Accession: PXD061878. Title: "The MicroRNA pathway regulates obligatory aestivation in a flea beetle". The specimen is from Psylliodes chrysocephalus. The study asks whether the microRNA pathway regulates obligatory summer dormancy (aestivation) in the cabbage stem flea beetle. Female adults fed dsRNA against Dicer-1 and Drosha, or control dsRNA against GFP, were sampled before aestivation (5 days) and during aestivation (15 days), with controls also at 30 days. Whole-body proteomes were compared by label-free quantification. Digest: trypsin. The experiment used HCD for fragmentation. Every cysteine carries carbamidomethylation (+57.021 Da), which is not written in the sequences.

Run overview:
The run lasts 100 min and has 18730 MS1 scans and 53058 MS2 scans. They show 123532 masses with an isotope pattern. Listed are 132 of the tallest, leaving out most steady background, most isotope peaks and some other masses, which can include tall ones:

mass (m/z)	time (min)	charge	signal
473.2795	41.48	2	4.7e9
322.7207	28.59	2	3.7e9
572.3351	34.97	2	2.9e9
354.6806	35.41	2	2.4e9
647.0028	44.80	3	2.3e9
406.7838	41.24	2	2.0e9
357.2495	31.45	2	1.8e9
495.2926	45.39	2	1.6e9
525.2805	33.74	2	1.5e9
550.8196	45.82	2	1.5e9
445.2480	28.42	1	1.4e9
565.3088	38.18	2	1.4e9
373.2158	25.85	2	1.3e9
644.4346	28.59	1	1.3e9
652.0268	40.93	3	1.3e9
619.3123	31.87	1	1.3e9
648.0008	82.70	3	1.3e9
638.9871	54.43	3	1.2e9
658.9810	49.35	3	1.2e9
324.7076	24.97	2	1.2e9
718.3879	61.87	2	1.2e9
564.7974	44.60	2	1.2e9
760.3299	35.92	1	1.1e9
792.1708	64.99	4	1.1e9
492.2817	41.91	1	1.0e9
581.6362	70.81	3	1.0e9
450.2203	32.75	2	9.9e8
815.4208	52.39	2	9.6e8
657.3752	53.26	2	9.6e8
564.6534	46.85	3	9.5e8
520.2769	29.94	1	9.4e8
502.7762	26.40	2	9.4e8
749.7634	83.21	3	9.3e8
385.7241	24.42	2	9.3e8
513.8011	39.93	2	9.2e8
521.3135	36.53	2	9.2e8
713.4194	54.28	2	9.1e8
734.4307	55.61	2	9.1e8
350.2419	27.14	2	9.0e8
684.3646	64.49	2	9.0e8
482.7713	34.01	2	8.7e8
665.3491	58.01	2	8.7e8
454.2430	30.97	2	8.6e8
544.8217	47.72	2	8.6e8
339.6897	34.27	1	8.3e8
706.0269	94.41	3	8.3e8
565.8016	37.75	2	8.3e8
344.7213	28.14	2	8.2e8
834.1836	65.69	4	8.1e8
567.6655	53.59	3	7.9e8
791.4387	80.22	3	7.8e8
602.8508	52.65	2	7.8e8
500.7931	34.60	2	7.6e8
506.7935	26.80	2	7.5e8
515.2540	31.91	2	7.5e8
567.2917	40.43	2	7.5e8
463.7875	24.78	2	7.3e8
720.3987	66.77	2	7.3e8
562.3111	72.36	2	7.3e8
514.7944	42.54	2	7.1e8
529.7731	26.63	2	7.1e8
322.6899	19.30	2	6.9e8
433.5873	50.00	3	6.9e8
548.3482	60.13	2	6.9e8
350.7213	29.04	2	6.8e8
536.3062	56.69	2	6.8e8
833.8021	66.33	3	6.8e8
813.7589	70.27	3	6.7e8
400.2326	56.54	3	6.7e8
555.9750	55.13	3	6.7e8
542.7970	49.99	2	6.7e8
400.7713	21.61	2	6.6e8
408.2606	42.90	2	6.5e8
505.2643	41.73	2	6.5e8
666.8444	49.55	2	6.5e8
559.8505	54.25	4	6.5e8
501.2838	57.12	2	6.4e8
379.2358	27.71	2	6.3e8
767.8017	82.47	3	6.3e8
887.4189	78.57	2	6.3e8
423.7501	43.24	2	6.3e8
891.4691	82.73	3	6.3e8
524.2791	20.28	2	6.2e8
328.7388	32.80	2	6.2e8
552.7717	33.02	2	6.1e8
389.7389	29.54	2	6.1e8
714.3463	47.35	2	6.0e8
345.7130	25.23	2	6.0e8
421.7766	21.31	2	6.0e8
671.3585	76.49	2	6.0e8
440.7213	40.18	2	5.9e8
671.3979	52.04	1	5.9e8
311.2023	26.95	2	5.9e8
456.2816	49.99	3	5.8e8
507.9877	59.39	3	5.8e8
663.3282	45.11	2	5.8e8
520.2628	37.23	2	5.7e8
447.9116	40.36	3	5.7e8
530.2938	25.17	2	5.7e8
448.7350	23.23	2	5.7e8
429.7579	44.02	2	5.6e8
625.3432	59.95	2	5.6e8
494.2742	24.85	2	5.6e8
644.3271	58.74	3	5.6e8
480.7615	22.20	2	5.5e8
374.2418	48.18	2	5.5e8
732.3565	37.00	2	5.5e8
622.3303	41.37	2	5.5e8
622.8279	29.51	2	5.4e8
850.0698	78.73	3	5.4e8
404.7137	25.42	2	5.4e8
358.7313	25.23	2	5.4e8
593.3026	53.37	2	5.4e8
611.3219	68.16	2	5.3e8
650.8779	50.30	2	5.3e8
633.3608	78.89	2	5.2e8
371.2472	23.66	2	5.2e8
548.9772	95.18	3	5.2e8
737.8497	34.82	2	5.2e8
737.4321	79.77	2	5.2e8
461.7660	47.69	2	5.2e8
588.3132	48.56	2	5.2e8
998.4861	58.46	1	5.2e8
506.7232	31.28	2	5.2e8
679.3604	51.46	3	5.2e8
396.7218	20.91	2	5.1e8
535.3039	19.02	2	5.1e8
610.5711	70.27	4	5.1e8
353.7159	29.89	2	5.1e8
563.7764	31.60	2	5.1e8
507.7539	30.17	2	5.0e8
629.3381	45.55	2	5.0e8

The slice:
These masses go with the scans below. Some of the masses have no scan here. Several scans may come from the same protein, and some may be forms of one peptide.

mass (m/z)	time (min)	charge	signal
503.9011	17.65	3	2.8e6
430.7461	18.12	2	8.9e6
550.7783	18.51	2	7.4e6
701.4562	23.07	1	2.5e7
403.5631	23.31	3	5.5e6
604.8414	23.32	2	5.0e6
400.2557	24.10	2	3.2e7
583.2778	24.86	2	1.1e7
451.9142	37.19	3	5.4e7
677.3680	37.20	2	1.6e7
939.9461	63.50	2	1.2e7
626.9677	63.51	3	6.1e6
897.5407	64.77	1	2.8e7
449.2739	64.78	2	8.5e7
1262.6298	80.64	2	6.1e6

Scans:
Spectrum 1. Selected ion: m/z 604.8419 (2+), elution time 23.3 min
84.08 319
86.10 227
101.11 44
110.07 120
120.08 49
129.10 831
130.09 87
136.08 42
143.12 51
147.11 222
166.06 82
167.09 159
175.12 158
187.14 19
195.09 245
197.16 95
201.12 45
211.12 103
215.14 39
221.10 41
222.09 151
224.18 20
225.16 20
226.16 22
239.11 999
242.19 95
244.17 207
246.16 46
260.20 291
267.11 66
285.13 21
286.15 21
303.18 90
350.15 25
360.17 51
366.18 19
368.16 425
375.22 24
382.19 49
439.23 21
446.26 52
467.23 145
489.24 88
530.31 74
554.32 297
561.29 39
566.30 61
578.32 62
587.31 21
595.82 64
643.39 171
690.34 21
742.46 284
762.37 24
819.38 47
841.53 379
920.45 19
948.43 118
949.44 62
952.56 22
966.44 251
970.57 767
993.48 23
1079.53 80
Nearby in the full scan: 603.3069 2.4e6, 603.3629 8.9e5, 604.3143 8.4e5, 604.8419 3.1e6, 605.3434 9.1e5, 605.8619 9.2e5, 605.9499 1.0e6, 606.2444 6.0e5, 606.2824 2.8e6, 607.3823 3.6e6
Fragment assignments:
175.12: y1 +R
303.18: y2 +Q
530.31: y4 +NL
643.39: y5 +L
742.46: y6 +V
841.53: y7 +V
970.57: y8 +E
554.32: y9²⁺ +H
239.11: b2 +TH
368.16: b3 +E
467.23: b4 +V
566.30: b5 +V
286.15: y2-NH3
952.56: y8-H2O
221.10: b2-H2O
350.15: b3-H2O
211.12: a2
439.23: a4
267.11: internal HE
86.10: imm. L/I
110.07: imm. H
Proposed peptides:
#1 THEVVLNLQR (prob. 0.99)
Probably co-isolated: KIFEEDADLK, charge 2, m/z 604.31; its peaks: y1 147.11, b2 242.19, y2 260.20, y3 375.22, y4 446.26, b6 762.37, b8 948.43, y8 966.44, y9 1079.53

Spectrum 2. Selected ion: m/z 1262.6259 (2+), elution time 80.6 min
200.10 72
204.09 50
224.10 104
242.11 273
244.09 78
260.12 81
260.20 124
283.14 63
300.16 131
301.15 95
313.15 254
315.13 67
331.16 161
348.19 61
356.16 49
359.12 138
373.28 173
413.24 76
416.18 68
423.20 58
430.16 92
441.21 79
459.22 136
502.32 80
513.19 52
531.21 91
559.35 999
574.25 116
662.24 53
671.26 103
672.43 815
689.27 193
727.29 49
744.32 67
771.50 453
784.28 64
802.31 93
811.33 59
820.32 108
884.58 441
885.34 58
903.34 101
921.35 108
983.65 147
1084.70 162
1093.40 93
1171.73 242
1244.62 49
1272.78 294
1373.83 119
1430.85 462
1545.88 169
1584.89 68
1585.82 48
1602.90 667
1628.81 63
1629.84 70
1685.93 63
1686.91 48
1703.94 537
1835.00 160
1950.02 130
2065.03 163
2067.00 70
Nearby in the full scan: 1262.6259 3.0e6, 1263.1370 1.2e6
Fragment assignments:
260.20: y2 +LK
373.28: y3 +L
502.32: y4 +E
559.35: y5 +G
672.43: y6 +I
771.50: y7 +V
884.58: y8 +L
983.65: y9 +V
1084.70: y10 +T
1171.73: y11 +S
1272.78: y12 +T
1373.83: y13 +T
1430.85: y14 +G
1545.88: y15 +D
1602.90: y16 +G
1703.94: y17 +T
1835.00: y18 +M
1950.02: y19 +D
2065.03: y20 +D
260.12: b3 +AST
331.16: b4 +A
459.22: b5 +Q
689.27: b7 +DD
820.32: b8 +M
1093.40: b11 +TGD
1584.89: y16-H2O
1685.93: y17-H2O
1686.91: y17-NH3
242.11: b3-H2O
313.15: b4-H2O
441.21: b5-H2O
671.26: b7-H2O
802.31: b8-H2O
903.34: b9-H2O
200.10: internal AQ
244.09: internal QD
283.14: internal TAQ-H2O
300.16: internal IGE
301.15: internal TAQ
315.13: internal AQD
359.12: internal QDD
413.24: internal IGEL
416.18: internal TAQD
430.16: internal AQDD
Proposed peptides:
#1 ASTAQDDMTGDGTTSTVLVIGELLK as its M+1 isotope (prob. 0.99)

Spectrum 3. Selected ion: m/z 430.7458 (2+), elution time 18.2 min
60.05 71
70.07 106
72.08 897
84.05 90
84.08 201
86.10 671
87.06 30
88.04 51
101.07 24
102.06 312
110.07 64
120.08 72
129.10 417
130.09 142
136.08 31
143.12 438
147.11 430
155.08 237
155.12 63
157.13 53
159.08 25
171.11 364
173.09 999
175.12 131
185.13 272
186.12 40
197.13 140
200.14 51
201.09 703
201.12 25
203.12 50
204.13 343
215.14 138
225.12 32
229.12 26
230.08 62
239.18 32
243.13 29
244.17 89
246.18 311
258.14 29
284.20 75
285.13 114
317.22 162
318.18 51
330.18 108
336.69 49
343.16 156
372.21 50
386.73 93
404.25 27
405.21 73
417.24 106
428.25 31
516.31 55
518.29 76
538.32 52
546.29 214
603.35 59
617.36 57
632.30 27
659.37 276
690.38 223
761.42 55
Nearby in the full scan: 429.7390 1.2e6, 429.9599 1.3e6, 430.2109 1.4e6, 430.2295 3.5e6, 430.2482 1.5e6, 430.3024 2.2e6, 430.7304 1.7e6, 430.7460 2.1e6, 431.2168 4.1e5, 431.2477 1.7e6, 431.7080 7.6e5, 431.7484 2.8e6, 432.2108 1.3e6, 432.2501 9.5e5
Fragment assignments:
175.12: y1 +R
417.24: y3 +LE
516.31: y4 +V
603.35: y5 +S
690.38: y6 +S
761.42: y7 +A
171.11: b2 +VA
258.14: b3 +S
336.69: y6-H2O²⁺
372.21: y7-H2O²⁺
143.12: a2
60.05: imm. S
72.08: imm. V
84.05: imm. E-H2O
86.10: imm. L/I
102.06: imm. E
Proposed peptides:
#1 VASSVLER (prob. 0.99)

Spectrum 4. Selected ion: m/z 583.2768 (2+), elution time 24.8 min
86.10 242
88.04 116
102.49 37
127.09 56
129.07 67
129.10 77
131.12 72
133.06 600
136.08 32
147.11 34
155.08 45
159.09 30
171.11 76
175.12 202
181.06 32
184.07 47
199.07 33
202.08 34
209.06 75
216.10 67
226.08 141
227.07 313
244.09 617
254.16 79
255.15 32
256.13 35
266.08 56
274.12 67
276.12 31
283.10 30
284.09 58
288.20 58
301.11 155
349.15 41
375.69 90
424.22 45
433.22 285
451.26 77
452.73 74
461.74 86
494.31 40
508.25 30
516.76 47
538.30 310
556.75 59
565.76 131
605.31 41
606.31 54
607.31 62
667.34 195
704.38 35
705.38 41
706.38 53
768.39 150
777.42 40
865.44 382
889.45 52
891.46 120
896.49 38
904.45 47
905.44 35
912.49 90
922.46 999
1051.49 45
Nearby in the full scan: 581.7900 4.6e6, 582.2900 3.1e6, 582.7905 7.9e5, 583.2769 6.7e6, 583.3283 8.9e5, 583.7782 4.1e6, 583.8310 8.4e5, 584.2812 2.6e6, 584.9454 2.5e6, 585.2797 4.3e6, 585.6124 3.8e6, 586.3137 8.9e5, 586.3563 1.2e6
Fragment assignments:
175.12: y1 +R
288.20: y2 +L
451.26: y3 +Y
538.30: y4 +S
667.34: y5 +E
768.39: y6 +T
865.44: y7 +P
433.22: y7²⁺
922.46: y8 +G
461.74: y8²⁺
244.09: b2 +DQ
301.11: b3 +G
375.69: y6-H2O²⁺
424.22: y7-H2O²⁺
904.45: y8-H2O
905.44: y8-NH3
452.73: y8-H2O²⁺
516.76: y9-H2O²⁺
226.08: b2-H2O
227.07: b2-NH3
283.10: b3-H2O
284.09: b3-NH3
88.04: a1
216.10: a2
127.09: internal GP-CO
155.08: internal GP
256.13: internal GPT
86.10: imm. L/I
136.08: imm. Y
Proposed peptides:
#1 DQGPTESYLR (prob. 0.99)

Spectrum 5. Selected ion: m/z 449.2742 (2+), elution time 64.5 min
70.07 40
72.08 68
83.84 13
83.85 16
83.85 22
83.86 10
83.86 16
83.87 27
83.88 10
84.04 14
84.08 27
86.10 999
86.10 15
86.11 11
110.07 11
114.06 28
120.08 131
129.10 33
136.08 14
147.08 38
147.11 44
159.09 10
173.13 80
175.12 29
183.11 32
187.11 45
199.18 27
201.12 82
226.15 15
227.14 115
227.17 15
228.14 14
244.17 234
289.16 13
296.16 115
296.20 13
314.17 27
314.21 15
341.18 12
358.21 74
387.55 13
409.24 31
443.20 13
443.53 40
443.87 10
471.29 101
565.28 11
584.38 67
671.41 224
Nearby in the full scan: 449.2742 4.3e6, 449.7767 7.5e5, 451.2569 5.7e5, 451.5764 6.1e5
Fragment assignments:
147.11: y1 +K
244.17: y2 +P
358.21: y3 +N
471.29: y4 +L
584.38: y5 +L
671.41: y6 +S
114.06: b1 +[Acetyl]-A
227.14: b2 +I
314.17: b3 +S
129.10: y1-H2O
226.15: y2-H2O
341.18: y3-NH3
296.16: b3-H2O
409.24: b4-H2O
173.13: internal IS-CO
183.11: internal IS-H2O
199.18: internal LL-CO
201.12: internal IS
227.17: internal LL
296.20: internal ISL-H2O
314.21: internal ISL
70.07: imm. P
84.08: imm. K-NH3
86.10: imm. L/I
Proposed peptides:
#1 [Acetyl]-AISLLNPK (prob. 0.99)

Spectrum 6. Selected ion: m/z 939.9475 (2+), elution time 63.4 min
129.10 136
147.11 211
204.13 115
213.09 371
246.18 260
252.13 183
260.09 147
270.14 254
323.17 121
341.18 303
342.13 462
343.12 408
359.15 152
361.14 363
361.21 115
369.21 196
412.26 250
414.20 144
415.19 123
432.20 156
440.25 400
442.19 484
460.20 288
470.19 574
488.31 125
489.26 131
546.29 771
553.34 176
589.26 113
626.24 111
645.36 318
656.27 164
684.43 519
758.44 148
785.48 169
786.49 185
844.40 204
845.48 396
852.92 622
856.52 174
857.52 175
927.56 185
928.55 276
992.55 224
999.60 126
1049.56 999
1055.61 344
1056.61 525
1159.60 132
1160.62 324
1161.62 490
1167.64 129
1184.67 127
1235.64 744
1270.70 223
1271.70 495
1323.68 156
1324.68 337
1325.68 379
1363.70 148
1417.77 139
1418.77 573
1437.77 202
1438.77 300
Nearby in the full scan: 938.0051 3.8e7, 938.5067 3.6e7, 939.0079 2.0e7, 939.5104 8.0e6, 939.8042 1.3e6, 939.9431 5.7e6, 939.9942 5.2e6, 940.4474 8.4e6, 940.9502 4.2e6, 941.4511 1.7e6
Fragment assignments:
147.11: y1 +K
246.18: y2 +V
361.21: y3 +D
546.29: y6 +GGA
645.36: y7 +V
758.44: y8 +L
845.48: y9 +S
992.55: y10 +F
1049.56: y11 +G
1235.64: y12 +W
1363.70: y13 +Q
852.92: y16²⁺ +PDE
129.10: y1-H2O
844.40: y16-NH3²⁺
626.24: b6-H2O
342.13: internal PDE
470.19: internal PDEQ
656.27: internal PDEQW
Proposed peptides:
#1 SSPDEQWGFSLVGGADVK (prob. 0.99)

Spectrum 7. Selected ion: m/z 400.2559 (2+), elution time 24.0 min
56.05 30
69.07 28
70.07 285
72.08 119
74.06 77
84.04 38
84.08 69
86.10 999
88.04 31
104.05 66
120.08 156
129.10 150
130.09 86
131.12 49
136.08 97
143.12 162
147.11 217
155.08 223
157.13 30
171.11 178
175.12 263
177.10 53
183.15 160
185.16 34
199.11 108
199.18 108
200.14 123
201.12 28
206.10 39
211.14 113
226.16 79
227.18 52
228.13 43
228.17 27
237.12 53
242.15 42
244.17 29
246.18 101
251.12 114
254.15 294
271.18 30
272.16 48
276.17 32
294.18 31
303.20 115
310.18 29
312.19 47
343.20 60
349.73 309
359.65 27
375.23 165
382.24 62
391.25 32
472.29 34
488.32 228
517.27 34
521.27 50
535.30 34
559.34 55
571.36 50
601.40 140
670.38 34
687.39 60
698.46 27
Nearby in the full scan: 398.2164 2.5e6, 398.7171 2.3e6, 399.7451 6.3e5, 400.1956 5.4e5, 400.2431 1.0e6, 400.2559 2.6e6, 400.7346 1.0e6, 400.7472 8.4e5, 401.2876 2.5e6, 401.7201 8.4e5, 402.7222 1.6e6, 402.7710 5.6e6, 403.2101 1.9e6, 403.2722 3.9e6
Fragment assignments:
175.12: y1 +R
276.17: y2 +T
375.23: y3 +V
488.32: y4 +I
601.40: y5 +L
698.46: y6 +P
349.73: y6²⁺
199.11: b2 +TP
312.19: b3 +L
294.18: b3-H2O
74.06: a1
171.11: a2
391.25: precursor-H2O²⁺
183.15: internal PL-CO
199.18: internal LI-CO
201.12: internal VT
211.14: internal PL
227.18: internal LI
70.07: imm. P
72.08: imm. V
86.10: imm. L/I
Proposed peptides:
#1 TPLIVTR (prob. 0.99)

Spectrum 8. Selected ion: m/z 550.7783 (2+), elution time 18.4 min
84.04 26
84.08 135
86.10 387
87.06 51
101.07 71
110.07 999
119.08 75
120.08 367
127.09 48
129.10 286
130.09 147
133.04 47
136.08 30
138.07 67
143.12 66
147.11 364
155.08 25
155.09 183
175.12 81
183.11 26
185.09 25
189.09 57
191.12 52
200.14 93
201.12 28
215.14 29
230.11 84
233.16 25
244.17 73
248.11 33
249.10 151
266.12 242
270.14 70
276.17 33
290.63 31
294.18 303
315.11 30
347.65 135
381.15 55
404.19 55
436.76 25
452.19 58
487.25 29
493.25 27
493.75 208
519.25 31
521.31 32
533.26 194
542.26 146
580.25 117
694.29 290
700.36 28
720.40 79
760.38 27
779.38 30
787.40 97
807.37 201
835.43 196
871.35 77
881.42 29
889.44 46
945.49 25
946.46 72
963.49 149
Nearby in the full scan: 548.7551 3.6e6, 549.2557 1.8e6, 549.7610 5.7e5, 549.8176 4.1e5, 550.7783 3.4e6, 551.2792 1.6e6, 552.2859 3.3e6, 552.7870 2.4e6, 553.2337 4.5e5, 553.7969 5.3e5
Fragment assignments:
147.11: y1 +K
294.18: y2 +F
521.31: y4 +NL
720.40: y6 +AQ
835.43: y7 +D
963.49: y8 +Q
266.12: b2 +HQ
381.15: b3 +D
452.19: b4 +A
580.25: b5 +Q
290.63: b5²⁺
694.29: b6 +N
347.65: b6²⁺
807.37: b7 +L
404.19: b7²⁺
129.10: y1-H2O
130.09: y1-NH3
276.17: y2-H2O
945.49: y8-H2O
946.46: y8-NH3
248.11: b2-H2O
249.10: b2-NH3
779.38: a7
542.26: precursor-NH3²⁺
84.04: imm. Q-NH3
84.08: imm. K-NH3
86.10: imm. L/I
87.06: imm. N
101.07: imm. Q
110.07: imm. H
120.08: imm. F
Proposed peptides:
#1 HQDAQNLFK (prob. 0.99)

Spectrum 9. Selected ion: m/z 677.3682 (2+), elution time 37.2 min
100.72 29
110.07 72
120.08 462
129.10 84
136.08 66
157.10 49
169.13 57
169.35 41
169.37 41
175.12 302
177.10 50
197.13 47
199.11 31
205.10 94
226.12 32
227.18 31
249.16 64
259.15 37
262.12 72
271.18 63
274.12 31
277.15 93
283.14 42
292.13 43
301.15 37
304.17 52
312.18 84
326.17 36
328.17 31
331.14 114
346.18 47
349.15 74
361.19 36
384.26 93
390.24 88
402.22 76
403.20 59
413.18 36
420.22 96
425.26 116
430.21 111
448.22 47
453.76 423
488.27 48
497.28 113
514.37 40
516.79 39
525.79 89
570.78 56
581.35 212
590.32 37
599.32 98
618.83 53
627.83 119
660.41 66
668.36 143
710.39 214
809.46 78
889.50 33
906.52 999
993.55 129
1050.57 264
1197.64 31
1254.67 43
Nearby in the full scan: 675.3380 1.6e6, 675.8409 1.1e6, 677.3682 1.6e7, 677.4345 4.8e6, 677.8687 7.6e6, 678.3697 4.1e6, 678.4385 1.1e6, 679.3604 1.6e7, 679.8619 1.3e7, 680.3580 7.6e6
Fragment assignments:
175.12: y1 +R
312.18: y2 +H
425.26: y3 +L
581.35: y5 +GV
710.39: y6 +E
809.46: y7 +V
906.52: y8 +P
453.76: y8²⁺
993.55: y9 +S
497.28: y9²⁺
1050.57: y10 +G
525.79: y10²⁺
1197.64: y11 +F
599.32: y11²⁺
1254.67: y12 +G
627.83: y12²⁺
157.10: b2 +VG
304.17: b3 +F
361.19: b4 +G
448.22: b5 +S
889.50: y8-NH3
488.27: y9-H2O²⁺
516.79: y10-H2O²⁺
618.83: y12-H2O²⁺
430.21: b5-H2O
129.10: a2
420.22: a5
668.36: precursor-H2O²⁺
169.13: internal PV-CO
177.10: internal GF-CO
197.13: internal PV
205.10: internal GF
262.12: internal GFG
274.12: internal FGS-H2O
292.13: internal FGS
326.17: internal PVE
349.15: internal GFGS
110.07: imm. H
120.08: imm. F
Proposed peptides:
#1 VGFGSPVEGVLHR (prob. 0.99)

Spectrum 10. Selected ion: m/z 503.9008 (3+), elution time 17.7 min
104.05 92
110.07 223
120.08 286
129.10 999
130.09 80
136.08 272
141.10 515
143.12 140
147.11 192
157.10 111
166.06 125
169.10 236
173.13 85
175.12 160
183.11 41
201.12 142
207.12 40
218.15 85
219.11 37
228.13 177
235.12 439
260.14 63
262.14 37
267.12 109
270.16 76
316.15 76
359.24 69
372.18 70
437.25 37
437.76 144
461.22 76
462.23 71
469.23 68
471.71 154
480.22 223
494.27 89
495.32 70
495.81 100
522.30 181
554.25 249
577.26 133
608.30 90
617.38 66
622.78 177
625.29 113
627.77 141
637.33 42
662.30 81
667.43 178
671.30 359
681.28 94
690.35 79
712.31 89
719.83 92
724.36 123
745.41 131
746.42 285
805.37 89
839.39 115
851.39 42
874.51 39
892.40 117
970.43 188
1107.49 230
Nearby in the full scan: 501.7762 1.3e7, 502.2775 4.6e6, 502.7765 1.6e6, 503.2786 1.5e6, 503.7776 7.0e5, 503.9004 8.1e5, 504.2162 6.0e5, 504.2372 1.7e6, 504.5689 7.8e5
Fragment assignments:
175.12: y1 +R
359.24: y3 +AL
522.30: y4 +Y
637.33: y5 +D
724.36: y6 +S
839.39: y7 +D
970.43: y8 +M
1107.49: y9 +H
554.25: y9²⁺
622.78: y10²⁺ +H
719.83: y12²⁺ +PP
480.22: y12³⁺
169.10: b2 +AP
671.30: b6
662.30: y11-H2O²⁺
141.10: a2
372.18: internal PHH
469.23: internal PPHH
104.05: imm. M
110.07: imm. H
136.08: imm. Y
Proposed peptides:
#1 APPHHMDSDYALR (prob. 0.99)

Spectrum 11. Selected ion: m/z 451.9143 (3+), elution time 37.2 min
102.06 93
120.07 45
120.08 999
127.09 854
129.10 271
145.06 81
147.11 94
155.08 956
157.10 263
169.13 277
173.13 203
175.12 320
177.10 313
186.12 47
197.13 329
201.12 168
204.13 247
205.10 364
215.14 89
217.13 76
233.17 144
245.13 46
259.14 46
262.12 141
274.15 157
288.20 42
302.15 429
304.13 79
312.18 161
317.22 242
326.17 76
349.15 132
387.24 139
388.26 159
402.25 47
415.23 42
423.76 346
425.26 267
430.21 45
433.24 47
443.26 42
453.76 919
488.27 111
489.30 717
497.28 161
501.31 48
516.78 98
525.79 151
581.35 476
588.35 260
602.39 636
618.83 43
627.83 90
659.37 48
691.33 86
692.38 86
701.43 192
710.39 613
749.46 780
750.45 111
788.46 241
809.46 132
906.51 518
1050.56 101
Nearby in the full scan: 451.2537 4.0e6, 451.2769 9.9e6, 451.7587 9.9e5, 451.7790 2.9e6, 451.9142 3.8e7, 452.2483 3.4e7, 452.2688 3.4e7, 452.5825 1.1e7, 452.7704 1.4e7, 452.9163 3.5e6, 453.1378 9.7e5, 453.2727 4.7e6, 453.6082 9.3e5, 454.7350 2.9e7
Same neutral mass as scan 9, in a different charge state and at about the same time. Recurring here: scan 9's y6, y7, y8, y8²⁺, y9²⁺, y10, y10²⁺ and y12²⁺.
Fragment assignments:
175.12: y1 +R
312.18: y2 +H
425.26: y3 +L
581.35: y5 +GV
710.39: y6 +E
809.46: y7 +V
906.51: y8 +P
453.76: y8²⁺
497.28: y9²⁺ +S
1050.56: y10 +G
525.79: y10²⁺
627.83: y12²⁺ +GF
157.10: b2 +VG
692.38: y6-H2O
488.27: y9-H2O²⁺
516.78: y10-H2O²⁺
618.83: y12-H2O²⁺
430.21: b5-H2O
129.10: a2
262.12: internal GFG
326.17: internal PVE
349.15: internal GFGS
102.06: imm. E
120.08: imm. F
Proposed peptides:
#1 VGFGSPVEGVLHR (prob. 0.99)
Probably co-isolated: GPFITALGK, charge 2, m/z 452.27; its peaks: y1 147.11, b2 155.08, y2 204.13, b3 302.15, y3 317.22, y4 388.26, b4 415.23, y5 489.30, y6 602.39, y7 749.46

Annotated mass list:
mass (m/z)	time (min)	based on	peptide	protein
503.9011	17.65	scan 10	APPHHMDSDYALR	PDZ domain-containing protein (A0A9P0GFR4)
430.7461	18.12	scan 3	VASSVLER	PDZ domain-containing protein (A0A9P0GFR4)
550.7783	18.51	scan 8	HQDAQNLFK	PDZ domain-containing protein (A0A9P0GFR4)
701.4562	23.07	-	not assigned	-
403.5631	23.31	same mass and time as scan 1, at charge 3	THEVVLNLQR	PDZ domain-containing protein (A0A9P0GFR4)
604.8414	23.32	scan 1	THEVVLNLQR	PDZ domain-containing protein (A0A9P0GFR4)
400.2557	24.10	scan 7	TPLIVTR	PDZ domain-containing protein (A0A9P0GFR4)
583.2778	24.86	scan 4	DQGPTESYLR	PDZ domain-containing protein (A0A9P0GFR4)
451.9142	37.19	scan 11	VGFGSPVEGVLHR	PDZ domain-containing protein (A0A9P0GFR4)
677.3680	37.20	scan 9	VGFGSPVEGVLHR	PDZ domain-containing protein (A0A9P0GFR4)
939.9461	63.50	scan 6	SSPDEQWGFSLVGGADVK	PDZ domain-containing protein (A0A9P0GFR4)
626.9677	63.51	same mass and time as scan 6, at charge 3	SSPDEQWGFSLVGGADVK	PDZ domain-containing protein (A0A9P0GFR4)
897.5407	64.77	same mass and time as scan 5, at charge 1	[Acetyl]-AISLLNPK	Chaperonin (A0A9P0D070)
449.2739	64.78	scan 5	[Acetyl]-AISLLNPK	Chaperonin (A0A9P0D070)
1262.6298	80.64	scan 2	ASTAQDDMTGDGTTSTVLVIGELLK as its M+1 isotope	Chaperonin (A0A9P0D070)

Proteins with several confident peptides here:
- Scans 1, 3, 4, 6, 7, 8, 9, 10 and 11: 8 peptides of PDZ domain-containing protein (PSYICH_LOCUS9258, A0A9P0GFR4). These scans cover residues 4-51, 68-76, 185-194, 203-215 and 218-225 of its 355 residues.
- Scans 2 and 5: 2 peptides of Chaperonin (PSYICH_LOCUS12621, A0A9P0D070). These scans cover residues 2-9 and 79-103 of its 530 residues.